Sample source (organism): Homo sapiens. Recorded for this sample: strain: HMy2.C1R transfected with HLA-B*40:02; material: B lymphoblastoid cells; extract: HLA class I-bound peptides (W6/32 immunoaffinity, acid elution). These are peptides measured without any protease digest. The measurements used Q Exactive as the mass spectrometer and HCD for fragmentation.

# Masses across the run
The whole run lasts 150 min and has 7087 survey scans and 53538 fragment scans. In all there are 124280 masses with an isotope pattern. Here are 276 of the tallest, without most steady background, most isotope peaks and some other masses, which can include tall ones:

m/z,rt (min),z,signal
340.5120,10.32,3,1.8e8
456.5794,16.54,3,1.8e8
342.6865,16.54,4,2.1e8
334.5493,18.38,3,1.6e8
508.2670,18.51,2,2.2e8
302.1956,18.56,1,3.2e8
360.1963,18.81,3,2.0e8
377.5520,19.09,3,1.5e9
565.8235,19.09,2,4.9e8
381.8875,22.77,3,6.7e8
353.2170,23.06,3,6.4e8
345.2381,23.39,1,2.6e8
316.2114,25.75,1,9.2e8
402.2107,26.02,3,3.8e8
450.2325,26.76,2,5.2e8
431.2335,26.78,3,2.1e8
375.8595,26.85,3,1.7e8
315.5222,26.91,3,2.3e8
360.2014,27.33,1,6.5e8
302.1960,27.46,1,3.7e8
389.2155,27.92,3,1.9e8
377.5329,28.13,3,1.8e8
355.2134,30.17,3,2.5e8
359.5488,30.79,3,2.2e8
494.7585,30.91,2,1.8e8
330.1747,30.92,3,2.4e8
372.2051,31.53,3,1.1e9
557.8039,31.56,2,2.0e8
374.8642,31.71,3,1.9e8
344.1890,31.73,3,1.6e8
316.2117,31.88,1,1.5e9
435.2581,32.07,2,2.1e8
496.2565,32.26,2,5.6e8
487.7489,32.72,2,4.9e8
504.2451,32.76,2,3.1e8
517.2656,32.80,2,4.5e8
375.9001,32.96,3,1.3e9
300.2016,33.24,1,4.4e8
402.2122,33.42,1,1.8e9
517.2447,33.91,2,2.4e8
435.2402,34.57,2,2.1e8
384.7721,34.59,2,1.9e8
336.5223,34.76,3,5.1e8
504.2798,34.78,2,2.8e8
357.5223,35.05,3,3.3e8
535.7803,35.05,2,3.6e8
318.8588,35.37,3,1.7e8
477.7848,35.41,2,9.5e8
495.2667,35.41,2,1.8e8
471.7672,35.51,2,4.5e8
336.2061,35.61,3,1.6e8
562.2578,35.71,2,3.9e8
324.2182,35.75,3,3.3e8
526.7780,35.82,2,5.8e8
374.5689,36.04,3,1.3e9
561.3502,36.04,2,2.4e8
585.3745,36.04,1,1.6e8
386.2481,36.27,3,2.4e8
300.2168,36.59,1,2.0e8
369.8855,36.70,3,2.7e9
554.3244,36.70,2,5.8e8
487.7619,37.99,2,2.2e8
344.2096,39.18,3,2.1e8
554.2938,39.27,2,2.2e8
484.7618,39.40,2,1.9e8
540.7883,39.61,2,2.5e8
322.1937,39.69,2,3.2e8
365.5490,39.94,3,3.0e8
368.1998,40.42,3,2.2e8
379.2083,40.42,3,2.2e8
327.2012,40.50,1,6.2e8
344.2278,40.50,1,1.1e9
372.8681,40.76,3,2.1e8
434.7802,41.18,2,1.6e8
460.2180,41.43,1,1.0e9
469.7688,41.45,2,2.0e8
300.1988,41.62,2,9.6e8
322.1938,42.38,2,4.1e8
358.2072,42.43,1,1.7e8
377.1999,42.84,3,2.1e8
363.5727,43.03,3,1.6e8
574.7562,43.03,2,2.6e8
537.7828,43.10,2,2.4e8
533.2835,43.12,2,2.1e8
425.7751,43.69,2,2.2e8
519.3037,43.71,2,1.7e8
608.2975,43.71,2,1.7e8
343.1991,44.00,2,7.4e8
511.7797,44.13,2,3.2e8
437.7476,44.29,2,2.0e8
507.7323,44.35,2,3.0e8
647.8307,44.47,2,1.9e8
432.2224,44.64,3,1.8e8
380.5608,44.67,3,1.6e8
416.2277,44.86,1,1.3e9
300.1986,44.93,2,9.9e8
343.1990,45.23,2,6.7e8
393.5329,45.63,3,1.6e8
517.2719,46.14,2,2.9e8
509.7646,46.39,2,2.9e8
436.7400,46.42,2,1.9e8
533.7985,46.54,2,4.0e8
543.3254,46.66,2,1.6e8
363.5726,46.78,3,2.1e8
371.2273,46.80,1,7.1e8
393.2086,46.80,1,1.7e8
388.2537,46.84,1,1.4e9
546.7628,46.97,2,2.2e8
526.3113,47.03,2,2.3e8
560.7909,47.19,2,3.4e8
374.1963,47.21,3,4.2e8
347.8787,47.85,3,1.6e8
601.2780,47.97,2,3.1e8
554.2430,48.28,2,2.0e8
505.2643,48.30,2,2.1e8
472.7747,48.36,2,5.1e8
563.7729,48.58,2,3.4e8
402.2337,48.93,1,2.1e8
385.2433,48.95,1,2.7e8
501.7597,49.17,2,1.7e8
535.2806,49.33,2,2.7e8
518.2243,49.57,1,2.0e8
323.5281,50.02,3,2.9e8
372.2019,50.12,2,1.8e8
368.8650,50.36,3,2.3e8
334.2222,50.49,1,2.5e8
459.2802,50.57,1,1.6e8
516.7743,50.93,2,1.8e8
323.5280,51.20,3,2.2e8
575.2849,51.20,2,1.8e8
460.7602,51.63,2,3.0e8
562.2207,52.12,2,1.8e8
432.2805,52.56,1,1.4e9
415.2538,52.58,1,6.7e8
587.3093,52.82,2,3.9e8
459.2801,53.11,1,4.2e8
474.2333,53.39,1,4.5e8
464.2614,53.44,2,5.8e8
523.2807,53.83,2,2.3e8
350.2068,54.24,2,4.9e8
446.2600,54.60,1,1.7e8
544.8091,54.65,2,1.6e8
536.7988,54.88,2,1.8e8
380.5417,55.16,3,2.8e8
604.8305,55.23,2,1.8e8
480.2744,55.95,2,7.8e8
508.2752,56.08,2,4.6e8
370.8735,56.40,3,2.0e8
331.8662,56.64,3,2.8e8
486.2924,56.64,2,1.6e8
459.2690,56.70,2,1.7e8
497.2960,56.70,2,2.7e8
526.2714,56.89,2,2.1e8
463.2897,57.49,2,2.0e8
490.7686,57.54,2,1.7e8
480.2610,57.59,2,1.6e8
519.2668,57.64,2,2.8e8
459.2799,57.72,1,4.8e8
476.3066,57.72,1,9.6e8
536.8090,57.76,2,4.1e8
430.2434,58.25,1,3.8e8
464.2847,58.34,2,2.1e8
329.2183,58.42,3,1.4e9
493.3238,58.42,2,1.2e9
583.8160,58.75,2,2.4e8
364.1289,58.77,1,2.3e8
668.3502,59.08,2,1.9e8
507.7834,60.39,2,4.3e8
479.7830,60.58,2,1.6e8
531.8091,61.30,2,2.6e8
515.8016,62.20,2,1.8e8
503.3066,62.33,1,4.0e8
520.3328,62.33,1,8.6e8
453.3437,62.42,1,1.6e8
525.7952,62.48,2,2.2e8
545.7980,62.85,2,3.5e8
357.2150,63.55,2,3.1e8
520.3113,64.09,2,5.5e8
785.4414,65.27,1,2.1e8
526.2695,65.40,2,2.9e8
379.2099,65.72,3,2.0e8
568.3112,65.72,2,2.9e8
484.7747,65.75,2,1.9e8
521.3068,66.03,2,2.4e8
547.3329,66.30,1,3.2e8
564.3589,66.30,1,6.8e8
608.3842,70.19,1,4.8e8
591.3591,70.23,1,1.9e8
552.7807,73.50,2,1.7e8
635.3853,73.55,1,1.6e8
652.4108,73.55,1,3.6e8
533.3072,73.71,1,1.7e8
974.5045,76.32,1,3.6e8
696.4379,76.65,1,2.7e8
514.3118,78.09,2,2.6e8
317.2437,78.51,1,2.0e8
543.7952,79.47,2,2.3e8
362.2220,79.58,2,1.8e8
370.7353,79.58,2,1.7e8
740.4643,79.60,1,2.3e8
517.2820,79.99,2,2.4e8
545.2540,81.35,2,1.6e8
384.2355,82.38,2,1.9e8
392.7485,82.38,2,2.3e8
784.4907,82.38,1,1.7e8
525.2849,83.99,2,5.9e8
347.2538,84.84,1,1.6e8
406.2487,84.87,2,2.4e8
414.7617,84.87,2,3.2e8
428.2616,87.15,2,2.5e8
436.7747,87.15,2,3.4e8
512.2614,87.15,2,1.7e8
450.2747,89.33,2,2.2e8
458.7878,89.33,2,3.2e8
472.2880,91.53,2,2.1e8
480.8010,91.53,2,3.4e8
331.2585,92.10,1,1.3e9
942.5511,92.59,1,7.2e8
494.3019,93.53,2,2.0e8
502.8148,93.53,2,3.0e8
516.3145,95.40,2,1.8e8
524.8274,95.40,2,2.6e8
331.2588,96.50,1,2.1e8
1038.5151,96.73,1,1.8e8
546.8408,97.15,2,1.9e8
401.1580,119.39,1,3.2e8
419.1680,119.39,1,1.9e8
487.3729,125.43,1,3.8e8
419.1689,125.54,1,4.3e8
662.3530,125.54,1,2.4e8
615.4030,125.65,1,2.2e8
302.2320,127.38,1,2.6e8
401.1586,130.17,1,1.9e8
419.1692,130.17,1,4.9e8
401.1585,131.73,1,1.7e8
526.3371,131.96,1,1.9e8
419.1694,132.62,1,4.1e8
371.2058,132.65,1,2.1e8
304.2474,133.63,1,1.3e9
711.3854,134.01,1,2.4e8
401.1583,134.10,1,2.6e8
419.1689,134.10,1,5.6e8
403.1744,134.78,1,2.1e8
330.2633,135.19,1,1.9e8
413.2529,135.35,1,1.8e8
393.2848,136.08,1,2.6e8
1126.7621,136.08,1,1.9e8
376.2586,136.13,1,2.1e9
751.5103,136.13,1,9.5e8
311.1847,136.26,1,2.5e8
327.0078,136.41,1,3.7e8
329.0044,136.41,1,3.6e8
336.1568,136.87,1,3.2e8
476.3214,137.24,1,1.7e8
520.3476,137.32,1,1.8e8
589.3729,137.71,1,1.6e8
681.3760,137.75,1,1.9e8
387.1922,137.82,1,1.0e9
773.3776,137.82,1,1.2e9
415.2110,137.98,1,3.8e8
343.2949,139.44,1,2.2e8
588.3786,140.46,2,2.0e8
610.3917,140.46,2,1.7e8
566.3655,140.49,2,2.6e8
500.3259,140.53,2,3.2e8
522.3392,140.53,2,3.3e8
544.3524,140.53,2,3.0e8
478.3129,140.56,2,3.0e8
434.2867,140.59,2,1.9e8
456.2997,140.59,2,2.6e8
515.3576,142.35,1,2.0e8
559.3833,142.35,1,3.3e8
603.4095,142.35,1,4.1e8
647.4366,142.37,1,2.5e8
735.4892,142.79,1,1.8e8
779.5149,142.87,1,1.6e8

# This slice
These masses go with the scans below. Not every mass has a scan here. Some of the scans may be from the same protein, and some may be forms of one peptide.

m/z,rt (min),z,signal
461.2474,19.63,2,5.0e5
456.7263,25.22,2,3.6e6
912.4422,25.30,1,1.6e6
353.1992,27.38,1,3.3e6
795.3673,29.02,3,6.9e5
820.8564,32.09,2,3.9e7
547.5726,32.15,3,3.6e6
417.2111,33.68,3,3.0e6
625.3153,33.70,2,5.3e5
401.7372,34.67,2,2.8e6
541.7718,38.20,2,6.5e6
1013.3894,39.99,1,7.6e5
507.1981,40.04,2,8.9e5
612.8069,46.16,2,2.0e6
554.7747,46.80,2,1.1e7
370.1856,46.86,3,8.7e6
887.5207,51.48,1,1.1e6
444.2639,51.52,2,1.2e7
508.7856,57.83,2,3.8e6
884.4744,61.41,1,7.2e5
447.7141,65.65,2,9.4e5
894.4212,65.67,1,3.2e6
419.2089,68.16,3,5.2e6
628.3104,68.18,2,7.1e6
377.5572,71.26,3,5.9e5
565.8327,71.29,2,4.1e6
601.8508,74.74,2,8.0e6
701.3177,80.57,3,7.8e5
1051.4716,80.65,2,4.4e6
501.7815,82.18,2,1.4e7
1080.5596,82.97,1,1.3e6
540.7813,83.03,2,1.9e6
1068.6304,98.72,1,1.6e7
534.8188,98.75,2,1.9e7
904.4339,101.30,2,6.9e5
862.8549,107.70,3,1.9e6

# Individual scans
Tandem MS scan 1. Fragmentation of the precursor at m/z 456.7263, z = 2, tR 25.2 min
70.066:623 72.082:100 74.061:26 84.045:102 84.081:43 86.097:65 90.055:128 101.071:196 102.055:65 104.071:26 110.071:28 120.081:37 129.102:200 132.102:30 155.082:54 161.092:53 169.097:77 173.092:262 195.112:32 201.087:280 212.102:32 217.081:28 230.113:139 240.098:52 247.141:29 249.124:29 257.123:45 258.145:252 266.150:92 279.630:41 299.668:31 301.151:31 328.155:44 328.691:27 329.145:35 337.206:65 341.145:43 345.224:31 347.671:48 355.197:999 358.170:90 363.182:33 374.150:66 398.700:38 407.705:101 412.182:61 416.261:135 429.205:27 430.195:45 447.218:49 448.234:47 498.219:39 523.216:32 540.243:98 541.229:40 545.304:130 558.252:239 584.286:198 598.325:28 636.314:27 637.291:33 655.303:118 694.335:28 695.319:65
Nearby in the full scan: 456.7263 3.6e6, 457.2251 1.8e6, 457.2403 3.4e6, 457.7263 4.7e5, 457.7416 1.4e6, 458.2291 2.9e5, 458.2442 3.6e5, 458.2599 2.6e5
Top candidate: AETQQPPAA (good, 95%)
From: Y-box-binding protein 1 (YBX1, P67809)
Fragment matches: 90.055 -> y1; 161.092 -> y2; 258.145 -> y3; 355.197 -> y4; 201.087 -> b2; 430.195 -> b4; 558.252 -> b5; 655.303 -> b6; 412.182 -> b4-H2O; 540.243 -> b5-H2O; 541.229 -> b5-NH3; 637.291 -> b6-H2O; 173.092 -> a2; 169.097 -> internal PA; 195.112 -> internal PP; 212.102 -> internal TQ-H2O; 230.113 -> internal TQ; 257.123 -> internal QQ; 266.150 -> internal PPA; 358.170 -> internal TQQ; 70.066 -> Imm-P; 74.061 -> Imm-T; 84.045 -> Imm-E-H2O; 101.071 -> Imm-Q; 102.055 -> Imm-E

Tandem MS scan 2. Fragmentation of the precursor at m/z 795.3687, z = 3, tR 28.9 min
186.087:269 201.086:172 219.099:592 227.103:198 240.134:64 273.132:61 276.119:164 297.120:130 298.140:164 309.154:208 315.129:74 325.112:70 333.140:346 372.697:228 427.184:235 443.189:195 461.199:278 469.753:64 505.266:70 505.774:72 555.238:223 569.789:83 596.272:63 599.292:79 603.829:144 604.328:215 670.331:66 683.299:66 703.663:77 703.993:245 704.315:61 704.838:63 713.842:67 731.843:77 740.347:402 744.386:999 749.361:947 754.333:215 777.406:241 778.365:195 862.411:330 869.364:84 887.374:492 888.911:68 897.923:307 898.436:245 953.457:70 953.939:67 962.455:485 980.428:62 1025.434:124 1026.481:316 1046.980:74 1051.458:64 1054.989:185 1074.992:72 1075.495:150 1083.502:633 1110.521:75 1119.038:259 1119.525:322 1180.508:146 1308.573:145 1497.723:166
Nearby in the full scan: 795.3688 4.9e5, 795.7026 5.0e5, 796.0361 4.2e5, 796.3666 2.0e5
Top candidate: KETKAADPPAENSSAPEAEQGGAE (firm, 99%)
From: Y-box-binding protein 1 (YBX1, P67809)
Fragment matches: 219.099 -> y2; 276.119 -> y3; 333.140 -> y4; 461.199 -> y5; 887.374 -> y9; 744.386 -> b7; 372.697 -> b7++; 469.753 -> b9++; 505.266 -> b10++; 569.789 -> b11++; 670.331 -> b13++; 713.842 -> b14++; 1497.723 -> b15; 749.361 -> b15++; 862.411 -> b17++; 897.923 -> b18++; 962.455 -> b19++; 1026.481 -> b20++; 1054.989 -> b21++; 1083.502 -> b22++; 201.086 -> y2-H2O; 315.129 -> y4-H2O; 443.189 -> y5-H2O; 869.364 -> y9-H2O; 240.134 -> b2-H2O; 704.838 -> b14-H2O++; 740.347 -> b15-H2O++; 888.911 -> b18-H2O++; 953.457 -> b19-H2O++; 953.939 -> b19-NH3++; 1074.992 -> b22-NH3++; 186.087 -> internal QG; 227.103 -> internal PE; 298.140 -> internal PAE; 427.184 -> internal PEAE; 555.238 -> internal PEAEQ; 596.272 -> internal PPAENS; 1075.495 -> b22-NH3++ 13C

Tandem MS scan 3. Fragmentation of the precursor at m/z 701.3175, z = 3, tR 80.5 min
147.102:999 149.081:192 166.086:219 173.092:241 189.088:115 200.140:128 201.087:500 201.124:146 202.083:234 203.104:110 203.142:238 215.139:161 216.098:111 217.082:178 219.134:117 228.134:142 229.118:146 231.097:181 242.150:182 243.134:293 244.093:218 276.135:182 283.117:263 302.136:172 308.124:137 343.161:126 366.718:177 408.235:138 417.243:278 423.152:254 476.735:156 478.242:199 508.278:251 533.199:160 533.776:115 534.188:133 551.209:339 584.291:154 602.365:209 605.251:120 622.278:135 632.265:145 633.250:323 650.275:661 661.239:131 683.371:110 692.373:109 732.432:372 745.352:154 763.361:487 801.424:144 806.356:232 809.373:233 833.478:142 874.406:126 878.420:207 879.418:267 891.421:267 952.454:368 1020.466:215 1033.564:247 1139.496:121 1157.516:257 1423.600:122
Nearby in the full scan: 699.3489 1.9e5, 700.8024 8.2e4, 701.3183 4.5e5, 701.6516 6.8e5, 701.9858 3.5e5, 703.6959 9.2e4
Top candidate: SGYDQVLQENSSDFQSNIA (firm, 99%)
From: Heterogeneous nuclear ribonucleoprotein H (HNRNPH1, P31943)
Fragment matches: 203.142 -> y2; 308.124 -> b3; 423.152 -> b4; 551.209 -> b5; 650.275 -> b6; 763.361 -> b7; 891.421 -> b8; 1020.466 -> b9; 1423.600 -> b13; 533.199 -> b5-H2O; 534.188 -> b5-NH3; 632.265 -> b6-H2O; 633.250 -> b6-NH3; 745.352 -> b7-H2O; 343.161 -> internal DQV

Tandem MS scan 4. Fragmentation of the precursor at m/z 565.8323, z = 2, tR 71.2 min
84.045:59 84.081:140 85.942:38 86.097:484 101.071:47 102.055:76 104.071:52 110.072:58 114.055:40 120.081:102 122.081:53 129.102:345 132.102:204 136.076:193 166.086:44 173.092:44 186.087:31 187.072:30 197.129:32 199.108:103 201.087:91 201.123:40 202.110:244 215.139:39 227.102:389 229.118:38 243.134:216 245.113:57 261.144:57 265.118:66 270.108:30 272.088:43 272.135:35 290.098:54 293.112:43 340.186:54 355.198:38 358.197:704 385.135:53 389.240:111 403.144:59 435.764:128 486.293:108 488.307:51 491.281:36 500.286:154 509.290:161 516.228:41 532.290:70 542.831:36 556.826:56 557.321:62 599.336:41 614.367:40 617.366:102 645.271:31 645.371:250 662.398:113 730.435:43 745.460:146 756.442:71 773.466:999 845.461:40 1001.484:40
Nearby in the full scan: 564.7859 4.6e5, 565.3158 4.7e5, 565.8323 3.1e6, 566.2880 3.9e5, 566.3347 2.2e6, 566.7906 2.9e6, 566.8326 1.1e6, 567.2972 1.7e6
Top candidate: RDFLLKPEL (firm, 99%)
From: ATP-dependent RNA helicase DDX39A (DDX39A, O00148) (or a close relative)
Fragment matches: 132.102 -> y1; 261.144 -> y2; 358.197 -> y3; 486.293 -> y4; 272.135 -> b2; 532.290 -> b4; 645.371 -> b5; 773.466 -> b6; 435.764 -> b7++; 500.286 -> b8++; 243.134 -> y2-H2O; 340.186 -> y3-H2O; 756.442 -> b6-NH3; 491.281 -> b8-H2O++; 556.826 -> parent-H2O++; 557.321 -> parent-NH3++; 199.108 -> internal PE-CO; 227.102 -> internal PE; 355.198 -> internal KPE; 84.045 -> Imm-E-H2O; 84.081 -> Imm-K-NH3; 86.097 -> Imm-L/I; 102.055 -> Imm-E; 120.081 -> Imm-F

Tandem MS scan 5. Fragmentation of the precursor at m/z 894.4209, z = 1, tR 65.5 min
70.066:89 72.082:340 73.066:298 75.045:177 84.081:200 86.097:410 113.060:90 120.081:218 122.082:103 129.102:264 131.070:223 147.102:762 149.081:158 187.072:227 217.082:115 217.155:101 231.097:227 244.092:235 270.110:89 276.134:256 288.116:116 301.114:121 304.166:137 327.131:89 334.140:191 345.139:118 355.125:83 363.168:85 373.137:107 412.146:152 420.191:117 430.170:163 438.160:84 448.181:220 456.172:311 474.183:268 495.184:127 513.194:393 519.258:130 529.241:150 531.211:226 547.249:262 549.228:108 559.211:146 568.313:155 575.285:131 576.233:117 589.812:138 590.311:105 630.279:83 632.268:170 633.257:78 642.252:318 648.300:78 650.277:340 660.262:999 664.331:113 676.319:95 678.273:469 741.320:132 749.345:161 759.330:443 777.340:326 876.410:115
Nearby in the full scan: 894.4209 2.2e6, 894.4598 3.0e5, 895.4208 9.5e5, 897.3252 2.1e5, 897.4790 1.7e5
Top candidate: TEGGEGFVV (firm, 99%)
From: Heterogeneous nuclear ribonucleoprotein H (HNRNPH1, P31943)
Fragment matches: 217.155 -> y2; 664.331 -> y7; 231.097 -> b2; 288.116 -> b3; 345.139 -> b4; 474.183 -> b5; 678.273 -> b7; 777.340 -> b8; 327.131 -> b4-H2O; 456.172 -> b5-H2O; 513.194 -> b6-H2O; 660.262 -> b7-H2O; 759.330 -> b8-H2O; 650.277 -> a7; 749.345 -> a8; 876.410 -> parent-H2O; 244.092 -> internal EGG; 301.114 -> internal GGEG; 304.166 -> internal GFV; 334.140 -> internal EGF; 373.137 -> internal EGGE; 72.082 -> Imm-V; 120.081 -> Imm-F

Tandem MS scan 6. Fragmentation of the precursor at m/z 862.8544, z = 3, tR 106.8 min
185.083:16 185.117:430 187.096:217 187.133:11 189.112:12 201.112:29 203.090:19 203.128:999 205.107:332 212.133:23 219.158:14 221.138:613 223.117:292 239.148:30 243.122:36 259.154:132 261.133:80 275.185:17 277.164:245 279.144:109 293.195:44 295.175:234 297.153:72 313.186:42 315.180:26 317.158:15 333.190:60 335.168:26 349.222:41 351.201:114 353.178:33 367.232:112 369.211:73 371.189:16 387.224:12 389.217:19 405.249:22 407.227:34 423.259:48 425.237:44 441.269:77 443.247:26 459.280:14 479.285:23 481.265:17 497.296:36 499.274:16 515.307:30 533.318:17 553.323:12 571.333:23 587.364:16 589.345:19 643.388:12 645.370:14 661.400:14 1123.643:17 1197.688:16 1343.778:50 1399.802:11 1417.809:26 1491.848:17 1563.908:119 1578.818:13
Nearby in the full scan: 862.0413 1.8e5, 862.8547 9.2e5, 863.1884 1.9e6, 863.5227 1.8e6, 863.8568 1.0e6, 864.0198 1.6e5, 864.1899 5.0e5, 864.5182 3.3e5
Top candidate: no peptide assigned

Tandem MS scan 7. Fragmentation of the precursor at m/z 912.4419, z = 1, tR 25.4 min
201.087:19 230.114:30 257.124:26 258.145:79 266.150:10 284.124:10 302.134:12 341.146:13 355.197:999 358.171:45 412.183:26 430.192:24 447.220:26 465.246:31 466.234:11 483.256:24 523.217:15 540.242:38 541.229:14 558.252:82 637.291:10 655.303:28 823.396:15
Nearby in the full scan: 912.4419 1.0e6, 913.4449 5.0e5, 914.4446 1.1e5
Same neutral mass as scan 1, in a different charge state and at about the same time. Recurring here: that scan's b2, b4, b5, b6, y3 and y4.
Top candidate: AETQQPPAA (firm, 99%)
From: Y-box-binding protein 1 (YBX1, P67809)
Fragment matches: 258.145 -> y3; 355.197 -> y4; 483.256 -> y5; 201.087 -> b2; 302.134 -> b3; 430.192 -> b4; 558.252 -> b5; 655.303 -> b6; 823.396 -> b8; 466.234 -> y5-NH3; 412.183 -> b4-H2O; 540.242 -> b5-H2O; 541.229 -> b5-NH3; 637.291 -> b6-H2O; 230.114 -> internal TQ; 257.124 -> internal QQ; 266.150 -> internal PPA; 358.171 -> internal TQQ

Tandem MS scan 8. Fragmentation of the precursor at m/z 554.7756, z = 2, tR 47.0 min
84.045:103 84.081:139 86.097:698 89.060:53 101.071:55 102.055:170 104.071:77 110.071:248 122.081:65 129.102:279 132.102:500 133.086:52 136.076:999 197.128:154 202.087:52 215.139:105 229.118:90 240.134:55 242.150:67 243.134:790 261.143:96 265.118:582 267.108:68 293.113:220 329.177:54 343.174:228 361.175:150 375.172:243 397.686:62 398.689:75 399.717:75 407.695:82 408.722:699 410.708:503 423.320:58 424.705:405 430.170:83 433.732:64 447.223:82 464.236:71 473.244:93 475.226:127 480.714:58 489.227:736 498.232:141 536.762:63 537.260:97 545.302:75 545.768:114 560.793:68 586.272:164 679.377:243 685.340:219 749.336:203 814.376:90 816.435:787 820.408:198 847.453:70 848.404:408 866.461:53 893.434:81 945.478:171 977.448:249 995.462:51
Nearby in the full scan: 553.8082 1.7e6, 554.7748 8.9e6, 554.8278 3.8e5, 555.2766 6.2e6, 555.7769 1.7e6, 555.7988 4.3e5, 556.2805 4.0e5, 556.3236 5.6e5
Top candidate: YEHRYVEL (firm, 99%)
From: Heterogeneous nuclear ribonucleoprotein H (HNRNPH1, P31943)
Fragment matches: 132.102 -> y1; 261.143 -> y2; 679.377 -> y5; 816.435 -> y6; 408.722 -> y6++; 945.478 -> y7; 473.244 -> y7++; 293.113 -> b2; 430.170 -> b3; 586.272 -> b4; 749.336 -> b5; 375.172 -> b5++; 848.404 -> b6; 424.705 -> b6++; 977.448 -> b7; 489.227 -> b7++; 243.134 -> y2-H2O; 399.717 -> y6-H2O++; 464.236 -> y7-H2O++; 480.714 -> b7-NH3++; 265.118 -> a2; 820.408 -> a6; 545.768 -> parent-H2O++; 229.118 -> internal VE; 267.108 -> internal EH; 84.045 -> Imm-E-H2O; 86.097 -> Imm-L/I; 102.055 -> Imm-E; 110.071 -> Imm-H; 136.076 -> Imm-Y

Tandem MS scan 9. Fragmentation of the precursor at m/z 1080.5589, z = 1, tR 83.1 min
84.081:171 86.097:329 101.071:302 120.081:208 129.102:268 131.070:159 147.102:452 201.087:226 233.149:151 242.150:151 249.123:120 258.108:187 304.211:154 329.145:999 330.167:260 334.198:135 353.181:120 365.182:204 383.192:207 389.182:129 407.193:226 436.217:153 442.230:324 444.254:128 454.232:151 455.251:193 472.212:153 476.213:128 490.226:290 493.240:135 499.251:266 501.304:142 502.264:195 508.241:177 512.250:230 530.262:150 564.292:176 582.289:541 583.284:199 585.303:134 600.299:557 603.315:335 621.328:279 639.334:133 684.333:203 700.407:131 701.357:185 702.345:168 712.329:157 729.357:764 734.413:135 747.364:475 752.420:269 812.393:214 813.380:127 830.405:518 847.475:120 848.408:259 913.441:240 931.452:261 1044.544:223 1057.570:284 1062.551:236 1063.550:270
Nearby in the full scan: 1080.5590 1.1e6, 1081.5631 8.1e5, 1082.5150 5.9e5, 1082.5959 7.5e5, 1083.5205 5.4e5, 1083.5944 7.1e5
Top candidate: AEQLGTFTTL (firm, 99%)
From: Serine/threonine-protein phosphatase 2A 65 kDa regulatory subunit A alpha isoform (PPP2R1A, P30153)
Fragment matches: 233.149 -> y2; 334.198 -> y3; 639.334 -> y6; 752.420 -> y7; 201.087 -> b2; 329.145 -> b3; 442.230 -> b4; 499.251 -> b5; 600.299 -> b6; 747.364 -> b7; 848.408 -> b8; 621.328 -> y6-H2O; 734.413 -> y7-H2O; 582.289 -> b6-H2O; 729.357 -> b7-H2O; 830.405 -> b8-H2O; 931.452 -> b9-H2O; 1062.551 -> parent-H2O; 242.150 -> internal QL; 249.123 -> internal TF; 258.108 -> internal EQ; 407.193 -> internal GTFT; 86.097 -> Imm-L/I; 101.071 -> Imm-Q; 120.081 -> Imm-F; 1063.550 -> parent-H2O 13C

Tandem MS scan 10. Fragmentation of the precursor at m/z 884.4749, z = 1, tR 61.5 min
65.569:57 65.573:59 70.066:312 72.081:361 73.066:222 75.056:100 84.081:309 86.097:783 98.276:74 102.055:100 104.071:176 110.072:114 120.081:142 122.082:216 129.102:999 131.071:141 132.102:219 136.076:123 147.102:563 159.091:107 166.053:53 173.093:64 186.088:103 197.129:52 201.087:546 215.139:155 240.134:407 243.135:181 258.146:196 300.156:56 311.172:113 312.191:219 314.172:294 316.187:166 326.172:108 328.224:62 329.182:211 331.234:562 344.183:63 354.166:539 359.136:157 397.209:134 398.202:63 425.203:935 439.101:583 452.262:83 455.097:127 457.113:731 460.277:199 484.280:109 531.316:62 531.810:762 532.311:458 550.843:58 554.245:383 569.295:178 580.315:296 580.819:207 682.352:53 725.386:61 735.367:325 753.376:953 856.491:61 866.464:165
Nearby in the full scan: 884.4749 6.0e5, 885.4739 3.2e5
Top candidate: [-17.0265]-QEIAEKAL (tentative, 50%); alternatively [-17.0265]-QELAEKAL (tentative, 50%)
From: Heterogeneous nuclear ribonucleoprotein H (HNRNPH1, P31943) (or a close relative)
Fragment matches for the first candidate: 132.102 -> y1; 331.234 -> y3; 460.277 -> y4; 531.316 -> y5; 354.166 -> b3; 425.203 -> b4; 554.245 -> b5; 753.376 -> b7; 735.367 -> b7-H2O; 326.172 -> a3; 397.209 -> a4; 725.386 -> a7; 866.464 -> parent-H2O; 311.172 -> internal AEK-H2O; 314.172 -> internal EIA; 329.182 -> internal AEK; 84.081 -> Imm-K-NH3; 86.097 -> Imm-L/I; 102.055 -> Imm-E

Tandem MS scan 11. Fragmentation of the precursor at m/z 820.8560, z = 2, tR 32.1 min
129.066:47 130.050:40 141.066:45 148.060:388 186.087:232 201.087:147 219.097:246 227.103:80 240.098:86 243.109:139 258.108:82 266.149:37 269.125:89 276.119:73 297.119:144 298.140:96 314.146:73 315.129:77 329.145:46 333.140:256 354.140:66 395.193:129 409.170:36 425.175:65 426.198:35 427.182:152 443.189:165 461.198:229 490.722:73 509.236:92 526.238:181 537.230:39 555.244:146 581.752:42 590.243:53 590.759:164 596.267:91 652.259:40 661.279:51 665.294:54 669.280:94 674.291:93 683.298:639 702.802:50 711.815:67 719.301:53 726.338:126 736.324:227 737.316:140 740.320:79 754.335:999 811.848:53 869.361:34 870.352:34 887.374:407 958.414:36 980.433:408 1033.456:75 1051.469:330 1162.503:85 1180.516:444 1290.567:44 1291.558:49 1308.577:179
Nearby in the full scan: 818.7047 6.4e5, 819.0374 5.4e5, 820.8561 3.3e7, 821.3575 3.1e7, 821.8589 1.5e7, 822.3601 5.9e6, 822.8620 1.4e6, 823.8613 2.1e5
Relative to scan 2, this peptide measures about 743.39 Da lighter. Shared peaks include scan 2's y2, y3, y4, y5 and y9. Moved by the same mass: scan 2's b15 to 754.335 (b8 here).
Top candidate: PPAENSSAPEAEQGGAE (firm, 99%)
From: Y-box-binding protein 1 (YBX1, P67809)
Fragment matches: 148.060 -> y1; 219.097 -> y2; 276.119 -> y3; 333.140 -> y4; 461.198 -> y5; 590.243 -> y6; 661.279 -> y7; 887.374 -> y9; 958.414 -> y10; 266.149 -> b3; 395.193 -> b4; 509.236 -> b5; 596.267 -> b6; 683.298 -> b7; 754.335 -> b8; 980.433 -> b10; 1051.469 -> b11; 1180.516 -> b12; 1308.577 -> b13; 130.050 -> y1-H2O; 201.087 -> y2-H2O; 258.108 -> y3-H2O; 315.129 -> y4-H2O; 443.189 -> y5-H2O; 869.361 -> y9-H2O; 870.352 -> y9-NH3; 665.294 -> b7-H2O; 736.324 -> b8-H2O; 737.316 -> b8-NH3; 1033.456 -> b11-H2O; 1162.503 -> b12-H2O; 1290.567 -> b13-H2O; 726.338 -> a8; 811.848 -> parent-H2O++; 129.066 -> internal GA; 186.087 -> internal QG; 227.103 -> internal PE; 243.109 -> internal QGG; 298.140 -> internal PAE; 314.146 -> internal QGGA; 329.145 -> internal AEQ; 427.182 -> internal PEAE; 555.244 -> internal PEAEQ

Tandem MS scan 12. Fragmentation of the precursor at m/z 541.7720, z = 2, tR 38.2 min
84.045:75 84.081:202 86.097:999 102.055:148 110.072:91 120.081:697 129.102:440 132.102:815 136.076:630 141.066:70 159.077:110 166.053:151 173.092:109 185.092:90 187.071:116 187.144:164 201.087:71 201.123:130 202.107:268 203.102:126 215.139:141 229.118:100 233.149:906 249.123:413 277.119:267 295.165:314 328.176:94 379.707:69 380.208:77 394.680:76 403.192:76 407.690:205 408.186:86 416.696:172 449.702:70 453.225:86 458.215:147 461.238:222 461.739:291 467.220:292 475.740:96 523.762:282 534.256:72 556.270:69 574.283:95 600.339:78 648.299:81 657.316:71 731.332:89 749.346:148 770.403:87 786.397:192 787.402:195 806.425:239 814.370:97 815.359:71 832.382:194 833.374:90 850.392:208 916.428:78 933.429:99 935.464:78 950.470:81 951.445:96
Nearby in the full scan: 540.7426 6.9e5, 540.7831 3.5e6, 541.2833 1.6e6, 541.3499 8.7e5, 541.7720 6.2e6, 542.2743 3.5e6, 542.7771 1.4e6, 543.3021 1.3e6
Top candidate: FEKENTTTI (firm, 99%)
From: Kinetochore-associated protein 1 (KNTC1, P50748)
Fragment matches: 132.102 -> y1; 233.149 -> y2; 806.425 -> y7; 935.464 -> y8; 277.119 -> b2; 534.256 -> b4; 648.299 -> b5; 749.346 -> b6; 850.392 -> b7; 951.445 -> b8; 215.139 -> y2-H2O; 731.332 -> b6-H2O; 832.382 -> b7-H2O; 833.374 -> b7-NH3; 416.696 -> b7-H2O++; 933.429 -> b8-H2O; 467.220 -> b8-H2O++; 249.123 -> a2; 185.092 -> internal TT-H2O; 203.102 -> internal TT; 84.045 -> Imm-E-H2O; 84.081 -> Imm-K-NH3; 86.097 -> Imm-L/I; 102.055 -> Imm-E; 120.081 -> Imm-F

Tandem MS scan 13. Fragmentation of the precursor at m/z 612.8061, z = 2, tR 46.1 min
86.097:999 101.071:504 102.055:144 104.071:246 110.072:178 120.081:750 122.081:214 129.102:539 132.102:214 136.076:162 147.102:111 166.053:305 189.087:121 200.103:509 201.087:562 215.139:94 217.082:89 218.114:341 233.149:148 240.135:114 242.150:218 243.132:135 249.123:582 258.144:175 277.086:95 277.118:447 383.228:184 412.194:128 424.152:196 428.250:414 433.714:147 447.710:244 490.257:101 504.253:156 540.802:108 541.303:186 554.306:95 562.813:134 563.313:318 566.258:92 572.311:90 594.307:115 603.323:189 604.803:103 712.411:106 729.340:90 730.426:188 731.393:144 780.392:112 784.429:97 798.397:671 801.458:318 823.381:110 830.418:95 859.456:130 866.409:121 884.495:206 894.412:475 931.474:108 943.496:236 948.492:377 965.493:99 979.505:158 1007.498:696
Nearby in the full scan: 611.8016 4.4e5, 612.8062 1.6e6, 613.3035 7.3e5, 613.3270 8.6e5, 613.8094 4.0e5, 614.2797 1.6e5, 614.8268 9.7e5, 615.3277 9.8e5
Top candidate: FEM[+15.9949]ATRAALQA (firm, 99%)
From: Transforming protein RhoA (RHOA, P61586)
Fragment matches: 218.114 -> y2; 730.426 -> y7; 801.458 -> y8; 948.492 -> y9; 277.118 -> b2; 424.152 -> b3; 823.381 -> b7; 412.194 -> b7++; 894.412 -> b8; 447.710 -> b8++; 1007.498 -> b9; 504.253 -> b9++; 200.103 -> y2-H2O; 201.087 -> y2-NH3; 712.411 -> y7-H2O; 784.429 -> y8-NH3; 884.495 -> y9-CH4SO; 931.474 -> y9-NH3; 830.418 -> b8-CH4SO; 943.496 -> b9-CH4SO; 249.123 -> a2; 979.505 -> a9; 242.150 -> internal LQ; 277.086 -> internal EM[+15.9949]; 86.097 -> Imm-L/I; 101.071 -> Imm-Q; 102.055 -> Imm-E; 120.081 -> Imm-F

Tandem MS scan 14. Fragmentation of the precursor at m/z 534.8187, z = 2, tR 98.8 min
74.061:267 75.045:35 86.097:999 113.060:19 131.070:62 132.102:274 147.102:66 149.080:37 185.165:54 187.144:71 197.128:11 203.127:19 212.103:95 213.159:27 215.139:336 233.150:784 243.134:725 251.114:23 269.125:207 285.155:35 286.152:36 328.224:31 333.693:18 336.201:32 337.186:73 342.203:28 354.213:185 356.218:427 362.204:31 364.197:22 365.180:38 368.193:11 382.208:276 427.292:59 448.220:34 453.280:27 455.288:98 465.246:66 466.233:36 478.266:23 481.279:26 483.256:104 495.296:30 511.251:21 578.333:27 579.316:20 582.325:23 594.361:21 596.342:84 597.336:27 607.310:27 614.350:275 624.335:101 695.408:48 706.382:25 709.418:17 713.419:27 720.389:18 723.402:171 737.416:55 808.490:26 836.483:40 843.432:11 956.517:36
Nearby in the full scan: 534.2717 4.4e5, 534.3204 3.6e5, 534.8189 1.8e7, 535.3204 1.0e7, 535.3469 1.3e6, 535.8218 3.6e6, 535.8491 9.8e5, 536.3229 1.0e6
Top candidate: LEIVPNGITL (firm, 99%)
From: Heterogeneous nuclear ribonucleoprotein H (HNRNPH1, P31943) (or a close relative)
Fragment matches: 132.102 -> y1; 233.150 -> y2; 614.350 -> y6; 713.419 -> y7; 243.134 -> b2; 356.218 -> b3; 455.288 -> b4; 723.402 -> b7; 836.483 -> b8; 596.342 -> y6-H2O; 695.408 -> y7-H2O; 808.490 -> y8-H2O; 706.382 -> b7-NH3; 215.139 -> a2; 328.224 -> a3; 427.292 -> a4; 185.165 -> internal IV-CO; 197.128 -> internal VP; 212.103 -> internal PN; 213.159 -> internal IV; 269.125 -> internal PNG; 285.155 -> internal NGI; 342.203 -> internal EIV; 368.193 -> internal VPNG; 382.208 -> internal PNGI; 483.256 -> internal PNGIT; 74.061 -> Imm-T; 86.097 -> Imm-L/I

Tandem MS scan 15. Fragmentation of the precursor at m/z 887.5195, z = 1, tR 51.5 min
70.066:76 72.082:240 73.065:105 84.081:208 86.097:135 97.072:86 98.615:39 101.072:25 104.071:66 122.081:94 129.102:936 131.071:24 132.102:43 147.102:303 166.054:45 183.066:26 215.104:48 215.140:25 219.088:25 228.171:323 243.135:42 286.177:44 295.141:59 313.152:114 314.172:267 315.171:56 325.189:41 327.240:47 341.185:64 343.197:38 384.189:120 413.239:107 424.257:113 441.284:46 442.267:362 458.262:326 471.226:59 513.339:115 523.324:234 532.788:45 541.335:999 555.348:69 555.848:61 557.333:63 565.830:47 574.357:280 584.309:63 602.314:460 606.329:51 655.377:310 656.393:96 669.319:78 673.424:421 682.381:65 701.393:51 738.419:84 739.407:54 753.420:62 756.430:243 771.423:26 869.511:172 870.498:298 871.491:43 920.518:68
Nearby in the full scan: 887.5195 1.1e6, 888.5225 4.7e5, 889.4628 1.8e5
Top candidate: VDVVNKTL (good, 95%)
From: Carotenoid-cleaving dioxygenase, mitochondrial (BCO2, Q9BYV7)
Fragment matches: 132.102 -> y1; 574.357 -> y5; 673.424 -> y6; 215.104 -> b2; 314.172 -> b3; 413.239 -> b4; 655.377 -> b6; 756.430 -> b7; 215.140 -> y2-H2O; 458.262 -> y4-NH3; 557.333 -> y5-NH3; 656.393 -> y6-NH3; 771.423 -> y7-NH3; 738.419 -> b7-H2O; 739.407 -> b7-NH3; 286.177 -> a3; 869.511 -> parent-H2O; 870.498 -> parent-NH3; 441.284 -> internal VVNK; 72.082 -> Imm-V; 84.081 -> Imm-K-NH3; 86.097 -> Imm-L/I

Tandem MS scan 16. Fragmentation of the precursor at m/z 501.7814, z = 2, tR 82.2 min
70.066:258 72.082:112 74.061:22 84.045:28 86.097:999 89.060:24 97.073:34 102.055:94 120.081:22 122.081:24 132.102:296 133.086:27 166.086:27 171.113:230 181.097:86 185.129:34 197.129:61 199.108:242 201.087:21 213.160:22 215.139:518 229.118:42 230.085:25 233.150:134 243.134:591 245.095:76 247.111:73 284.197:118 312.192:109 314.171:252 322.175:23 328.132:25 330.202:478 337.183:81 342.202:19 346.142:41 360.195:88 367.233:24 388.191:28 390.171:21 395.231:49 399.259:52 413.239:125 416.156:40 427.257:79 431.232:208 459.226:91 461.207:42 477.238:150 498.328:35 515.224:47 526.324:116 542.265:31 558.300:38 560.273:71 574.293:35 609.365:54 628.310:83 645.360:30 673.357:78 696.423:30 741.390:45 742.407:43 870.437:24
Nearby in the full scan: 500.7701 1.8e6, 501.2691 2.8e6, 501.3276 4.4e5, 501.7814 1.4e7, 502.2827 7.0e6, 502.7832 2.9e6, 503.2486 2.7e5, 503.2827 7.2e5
Top candidate: LEALVM[+15.9949]PTL (firm, 99%)
From: Serine/threonine-protein phosphatase 2A 65 kDa regulatory subunit A alpha isoform (PPP2R1A, P30153)
Fragment matches: 132.102 -> y1; 233.150 -> y2; 330.202 -> y3; 477.238 -> y4; 243.134 -> b2; 314.171 -> b3; 427.257 -> b4; 526.324 -> b5; 673.357 -> b6; 312.192 -> y3-H2O; 413.239 -> y4-CH4SO; 459.226 -> y4-H2O; 558.300 -> y5-H2O; 215.139 -> a2; 399.259 -> a4; 498.328 -> a5; 645.360 -> a6; 171.113 -> internal PT-CO; 181.097 -> internal PT-H2O; 185.129 -> internal AL; 199.108 -> internal PT; 201.087 -> internal EA; 213.160 -> internal LV; 245.095 -> internal M[+15.9949]P; 247.111 -> internal VM[+15.9949]; 284.197 -> internal ALV; 328.132 -> internal M[+15.9949]PT-H2O; 346.142 -> internal M[+15.9949]PT; 360.195 -> internal LVM[+15.9949]; 431.232 -> internal ALVM[+15.9949]; 70.066 -> Imm-P; 72.082 -> Imm-V; 74.061 -> Imm-T; 84.045 -> Imm-E-H2O; 86.097 -> Imm-L/I; 102.055 -> Imm-E

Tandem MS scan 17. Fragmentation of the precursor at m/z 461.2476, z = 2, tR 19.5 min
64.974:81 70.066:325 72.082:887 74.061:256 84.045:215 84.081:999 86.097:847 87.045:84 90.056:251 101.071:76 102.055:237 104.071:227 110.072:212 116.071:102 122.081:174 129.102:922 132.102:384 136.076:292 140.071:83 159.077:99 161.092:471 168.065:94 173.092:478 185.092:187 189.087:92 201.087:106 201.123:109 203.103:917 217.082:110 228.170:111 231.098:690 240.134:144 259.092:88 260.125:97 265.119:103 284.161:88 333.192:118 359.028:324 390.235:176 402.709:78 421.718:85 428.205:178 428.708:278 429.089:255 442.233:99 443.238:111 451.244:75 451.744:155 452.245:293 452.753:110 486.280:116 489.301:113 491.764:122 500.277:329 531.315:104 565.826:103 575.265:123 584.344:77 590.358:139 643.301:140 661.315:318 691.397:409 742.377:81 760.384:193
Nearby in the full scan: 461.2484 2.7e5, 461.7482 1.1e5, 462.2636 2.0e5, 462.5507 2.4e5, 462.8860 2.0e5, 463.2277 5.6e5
Top candidate: TETTVKTAA (firm, 99%)
From: Tapasin-related protein (TAPBPL, Q9BX59)
Fragment matches: 90.056 -> y1; 161.092 -> y2; 390.235 -> y4; 489.301 -> y5; 590.358 -> y6; 691.397 -> y7; 231.098 -> b2; 74.061 -> a1; 203.103 -> a2; 452.245 -> parent-H2O++; 72.082 -> Imm-V; 84.045 -> Imm-E-H2O; 84.081 -> Imm-K-NH3; 102.055 -> Imm-E

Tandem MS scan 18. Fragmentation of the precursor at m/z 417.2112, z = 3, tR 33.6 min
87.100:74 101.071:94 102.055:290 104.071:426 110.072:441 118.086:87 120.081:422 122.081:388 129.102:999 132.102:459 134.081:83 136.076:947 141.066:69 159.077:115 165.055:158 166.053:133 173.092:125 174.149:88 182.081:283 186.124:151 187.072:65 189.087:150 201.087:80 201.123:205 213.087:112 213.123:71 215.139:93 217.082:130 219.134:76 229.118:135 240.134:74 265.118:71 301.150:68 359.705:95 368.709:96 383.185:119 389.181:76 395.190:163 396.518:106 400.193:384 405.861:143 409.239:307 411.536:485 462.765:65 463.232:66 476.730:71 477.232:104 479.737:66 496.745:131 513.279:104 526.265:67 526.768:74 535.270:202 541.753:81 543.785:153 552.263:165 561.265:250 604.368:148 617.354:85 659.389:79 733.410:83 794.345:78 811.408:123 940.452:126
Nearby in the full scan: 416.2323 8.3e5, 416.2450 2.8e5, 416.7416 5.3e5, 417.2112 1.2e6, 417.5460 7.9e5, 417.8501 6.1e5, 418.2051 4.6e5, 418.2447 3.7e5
Top candidate: KEYERFSKY (good, 95%)
From: ATP-dependent RNA helicase DDX39A (DDX39A, O00148) (or a close relative)
Fragment matches: 182.081 -> y1; 496.745 -> y7++; 561.265 -> y8++; 940.452 -> b7; 526.265 -> y4-H2O; 811.408 -> y6-H2O; 552.263 -> y8-H2O++; 240.134 -> b2-H2O; 411.536 -> parent-NH3+++; 102.055 -> Imm-E; 120.081 -> Imm-F; 136.076 -> Imm-Y

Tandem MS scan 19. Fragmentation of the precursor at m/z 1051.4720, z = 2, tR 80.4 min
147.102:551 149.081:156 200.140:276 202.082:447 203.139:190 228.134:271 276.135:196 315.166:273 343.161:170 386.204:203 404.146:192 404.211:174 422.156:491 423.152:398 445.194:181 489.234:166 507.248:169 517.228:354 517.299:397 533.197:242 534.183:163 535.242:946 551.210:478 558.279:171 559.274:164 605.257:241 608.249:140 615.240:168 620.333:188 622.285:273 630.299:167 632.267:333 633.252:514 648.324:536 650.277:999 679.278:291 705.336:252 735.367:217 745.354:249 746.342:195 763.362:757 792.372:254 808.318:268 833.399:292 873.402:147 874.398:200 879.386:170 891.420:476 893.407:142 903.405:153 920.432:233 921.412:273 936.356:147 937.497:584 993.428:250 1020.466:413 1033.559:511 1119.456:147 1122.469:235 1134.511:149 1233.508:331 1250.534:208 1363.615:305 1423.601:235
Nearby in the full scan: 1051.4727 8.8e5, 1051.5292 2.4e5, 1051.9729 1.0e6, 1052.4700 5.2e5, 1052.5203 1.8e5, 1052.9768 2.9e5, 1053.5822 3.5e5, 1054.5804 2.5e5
The same neutral mass as scan 3, at another charge and at about the same time. Recurring here: that scan's b4, b5, b6, b7, b8, b9, b13 and y2.
Top candidate: SGYDQVLQENSSDFQSNIA (firm, 99%)
From: Heterogeneous nuclear ribonucleoprotein H (HNRNPH1, P31943)
Fragment matches: 203.139 -> y2; 404.211 -> y4; 423.152 -> b4; 551.210 -> b5; 650.277 -> b6; 763.362 -> b7; 891.420 -> b8; 1020.466 -> b9; 1134.511 -> b10; 1423.601 -> b13; 386.204 -> y4-H2O; 533.197 -> b5-H2O; 534.183 -> b5-NH3; 632.267 -> b6-H2O; 633.252 -> b6-NH3; 745.354 -> b7-H2O; 746.342 -> b7-NH3; 874.398 -> b8-NH3; 622.285 -> a6; 735.367 -> a7; 315.166 -> internal SNI; 343.161 -> internal DQV

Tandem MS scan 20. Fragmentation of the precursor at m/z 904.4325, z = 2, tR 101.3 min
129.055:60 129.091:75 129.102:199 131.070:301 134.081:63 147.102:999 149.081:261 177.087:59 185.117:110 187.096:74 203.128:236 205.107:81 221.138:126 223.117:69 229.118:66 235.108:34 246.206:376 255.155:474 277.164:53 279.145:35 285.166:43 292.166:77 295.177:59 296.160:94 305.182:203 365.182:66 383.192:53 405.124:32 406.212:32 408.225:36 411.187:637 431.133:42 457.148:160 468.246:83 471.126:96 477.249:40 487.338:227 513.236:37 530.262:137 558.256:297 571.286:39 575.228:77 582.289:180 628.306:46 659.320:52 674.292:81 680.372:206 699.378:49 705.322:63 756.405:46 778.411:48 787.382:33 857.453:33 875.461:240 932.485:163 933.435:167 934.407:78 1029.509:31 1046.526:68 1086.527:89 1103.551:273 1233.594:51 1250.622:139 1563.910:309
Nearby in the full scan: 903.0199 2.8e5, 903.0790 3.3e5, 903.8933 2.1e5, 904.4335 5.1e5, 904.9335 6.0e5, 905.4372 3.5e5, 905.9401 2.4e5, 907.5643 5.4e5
Top candidate: unknown

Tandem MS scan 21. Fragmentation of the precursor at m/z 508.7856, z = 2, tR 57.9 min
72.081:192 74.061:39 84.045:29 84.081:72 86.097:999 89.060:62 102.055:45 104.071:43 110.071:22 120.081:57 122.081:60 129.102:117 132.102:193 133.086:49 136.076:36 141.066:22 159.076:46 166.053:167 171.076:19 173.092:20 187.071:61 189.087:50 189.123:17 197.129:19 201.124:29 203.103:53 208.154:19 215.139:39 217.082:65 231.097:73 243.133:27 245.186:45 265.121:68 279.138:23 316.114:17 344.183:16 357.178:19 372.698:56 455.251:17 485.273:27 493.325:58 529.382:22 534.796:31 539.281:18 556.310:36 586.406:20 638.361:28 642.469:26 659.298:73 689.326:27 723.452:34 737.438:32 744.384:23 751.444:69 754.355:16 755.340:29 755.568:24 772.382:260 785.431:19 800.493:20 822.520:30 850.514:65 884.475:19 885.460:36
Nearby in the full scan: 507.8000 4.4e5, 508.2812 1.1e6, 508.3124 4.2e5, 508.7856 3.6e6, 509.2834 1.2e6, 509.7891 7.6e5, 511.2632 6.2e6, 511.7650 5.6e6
Top candidate: SEAKENLIL (good, 95%)
From: Nonsense-mediated mRNA decay factor SMG7 (SMG7, Q92540)
Fragment matches: 132.102 -> y1; 245.186 -> y2; 800.493 -> y7; 217.082 -> b2; 659.298 -> b6; 772.382 -> b7; 885.460 -> b8; 189.087 -> a2; 744.384 -> a7; 357.178 -> internal ENL; 485.273 -> internal KENL; 84.045 -> Imm-E-H2O; 84.081 -> Imm-K-NH3; 86.097 -> Imm-L/I; 102.055 -> Imm-E

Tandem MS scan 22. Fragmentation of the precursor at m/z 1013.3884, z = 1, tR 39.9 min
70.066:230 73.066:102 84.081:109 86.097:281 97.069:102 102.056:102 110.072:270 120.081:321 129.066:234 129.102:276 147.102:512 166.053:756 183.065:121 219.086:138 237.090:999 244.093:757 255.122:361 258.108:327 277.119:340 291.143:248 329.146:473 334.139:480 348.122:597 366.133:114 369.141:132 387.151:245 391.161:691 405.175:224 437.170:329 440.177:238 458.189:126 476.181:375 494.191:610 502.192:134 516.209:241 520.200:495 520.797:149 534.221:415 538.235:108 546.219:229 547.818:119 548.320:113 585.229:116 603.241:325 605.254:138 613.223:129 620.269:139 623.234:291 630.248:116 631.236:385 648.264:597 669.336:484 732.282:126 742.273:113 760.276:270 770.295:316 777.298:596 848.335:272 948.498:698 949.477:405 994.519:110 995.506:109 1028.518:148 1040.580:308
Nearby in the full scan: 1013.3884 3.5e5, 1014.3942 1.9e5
Top candidate: FQEDQEM[+15.9949]A (good, 90%); alternatively QDFEEQM[+15.9949]A (speculative, 5%)
Fragment matches for the first candidate: 237.090 -> y2; 366.133 -> y3; 494.191 -> y4; 405.175 -> b3; 520.200 -> b4; 648.264 -> b5; 777.298 -> b6; 348.122 -> y3-H2O; 476.181 -> y4-H2O; 502.192 -> b4-H2O; 630.248 -> b5-H2O; 631.236 -> b5-NH3; 760.276 -> b6-NH3; 620.269 -> a5; 102.056 -> Imm-E; 120.081 -> Imm-F

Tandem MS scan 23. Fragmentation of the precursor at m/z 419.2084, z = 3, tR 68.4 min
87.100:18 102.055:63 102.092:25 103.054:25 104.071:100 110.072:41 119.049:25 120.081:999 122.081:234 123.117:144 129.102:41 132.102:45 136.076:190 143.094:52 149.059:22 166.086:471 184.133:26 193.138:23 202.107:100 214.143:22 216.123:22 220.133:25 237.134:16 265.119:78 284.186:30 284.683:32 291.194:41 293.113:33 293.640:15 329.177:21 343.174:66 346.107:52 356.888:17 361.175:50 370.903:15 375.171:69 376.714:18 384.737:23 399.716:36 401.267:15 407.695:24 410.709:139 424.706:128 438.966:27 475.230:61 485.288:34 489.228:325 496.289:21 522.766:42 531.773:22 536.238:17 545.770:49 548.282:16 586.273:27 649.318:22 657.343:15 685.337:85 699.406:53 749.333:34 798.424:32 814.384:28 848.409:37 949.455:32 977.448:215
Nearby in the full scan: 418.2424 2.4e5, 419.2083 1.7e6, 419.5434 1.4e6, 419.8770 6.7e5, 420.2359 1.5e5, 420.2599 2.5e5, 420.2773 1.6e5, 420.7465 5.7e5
Against scan 8, the neutral mass is about 147.07 Da heavier. The peaks in common include that scan's b2, b4, b5, b5++, b6, b6++, b7 and b7++.
Top candidate: YEHRYVELF (firm, 99%)
From: Heterogeneous nuclear ribonucleoprotein H (HNRNPH1, P31943)
Fragment matches: 166.086 -> y1; 293.113 -> b2; 586.273 -> b4; 293.640 -> b4++; 749.333 -> b5; 375.171 -> b5++; 848.409 -> b6; 424.706 -> b6++; 977.448 -> b7; 489.228 -> b7++; 545.770 -> b8++; 265.119 -> a2; 949.455 -> a7; 548.282 -> internal RYVE; 102.055 -> Imm-E; 110.072 -> Imm-H; 120.081 -> Imm-F; 136.076 -> Imm-Y

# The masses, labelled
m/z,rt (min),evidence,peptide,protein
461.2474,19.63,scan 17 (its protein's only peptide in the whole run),TETTVKTAA,TAPBPL (rests on one peptide)
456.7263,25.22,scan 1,AETQQPPAA,YBX1
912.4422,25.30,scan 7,AETQQPPAA,YBX1
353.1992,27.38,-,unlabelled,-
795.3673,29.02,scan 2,KETKAADPPAENSSAPEAEQGGAE,YBX1
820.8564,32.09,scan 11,PPAENSSAPEAEQGGAE,YBX1
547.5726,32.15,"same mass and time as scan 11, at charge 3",PPAENSSAPEAEQGGAE,YBX1
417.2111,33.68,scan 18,KEYERFSKY,DDX39A (or a close relative)
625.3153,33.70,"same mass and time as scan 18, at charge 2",KEYERFSKY,DDX39A (or a close relative)
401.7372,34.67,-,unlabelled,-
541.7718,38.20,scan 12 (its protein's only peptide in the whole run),FEKENTTTI,KNTC1 (rests on one peptide)
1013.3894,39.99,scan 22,FQEDQEM[+15.9949]A,-
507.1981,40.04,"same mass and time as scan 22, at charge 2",FQEDQEM[+15.9949]A,-
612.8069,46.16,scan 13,FEM[+15.9949]ATRAALQA,RHOA
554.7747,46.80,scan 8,YEHRYVEL,HNRNPH1
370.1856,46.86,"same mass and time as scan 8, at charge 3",YEHRYVEL,HNRNPH1
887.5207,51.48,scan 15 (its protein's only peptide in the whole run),VDVVNKTL,BCO2 (rests on one peptide)
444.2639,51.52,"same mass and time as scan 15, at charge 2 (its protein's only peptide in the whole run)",VDVVNKTL,BCO2 (rests on one peptide)
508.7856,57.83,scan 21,SEAKENLIL,SMG7
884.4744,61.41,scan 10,[-17.0265]-QEIAEKAL (I or L uncertain),HNRNPH1 (or a close relative)
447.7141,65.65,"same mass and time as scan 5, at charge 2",TEGGEGFVV,HNRNPH1
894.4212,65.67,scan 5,TEGGEGFVV,HNRNPH1
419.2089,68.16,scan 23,YEHRYVELF,HNRNPH1
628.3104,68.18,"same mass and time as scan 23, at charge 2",YEHRYVELF,HNRNPH1
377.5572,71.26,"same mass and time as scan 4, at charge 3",RDFLLKPEL,DDX39A (or a close relative)
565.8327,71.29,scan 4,RDFLLKPEL,DDX39A (or a close relative)
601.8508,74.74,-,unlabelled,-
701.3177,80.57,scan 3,SGYDQVLQENSSDFQSNIA,HNRNPH1
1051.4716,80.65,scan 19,SGYDQVLQENSSDFQSNIA,HNRNPH1
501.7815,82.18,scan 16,LEALVM[+15.9949]PTL,PPP2R1A
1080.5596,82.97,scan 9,AEQLGTFTTL,PPP2R1A
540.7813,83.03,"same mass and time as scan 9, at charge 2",AEQLGTFTTL,PPP2R1A
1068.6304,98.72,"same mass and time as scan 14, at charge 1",LEIVPNGITL,HNRNPH1 (or a close relative)
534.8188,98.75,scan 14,LEIVPNGITL,HNRNPH1 (or a close relative)
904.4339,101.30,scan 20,unlabelled,-
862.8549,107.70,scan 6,unlabelled,-

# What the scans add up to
- Scans 1, 2, 7 and 11: 3 peptides of Y-box-binding protein 1 (YBX1, P67809). These scans cover residues 5-13 and 301-324 of its 324 residues.
- Scans 3, 5, 8, 10, 14, 19 and 23: 6 peptides of Heterogeneous nuclear ribonucleoprotein H (HNRNPH1, P31943). These scans cover residues 5-13, 134-143, 162-169, 372-380 and 431-449 of its 449 residues. 2 of the peptides could also come from a close relative.
- Scans 4 and 18: 2 peptides of ATP-dependent RNA helicase DDX39A (DDX39A, O00148). These scans cover residues 47-55 and 130-138 of its 427 residues. Each could also come from a close relative.
- Scans 9 and 16: 2 peptides of Serine/threonine-protein phosphatase 2A 65 kDa regulatory subunit A alpha isoform (PPP2R1A, P30153). These scans cover residues 70-79 and 240-248 of its 589 residues.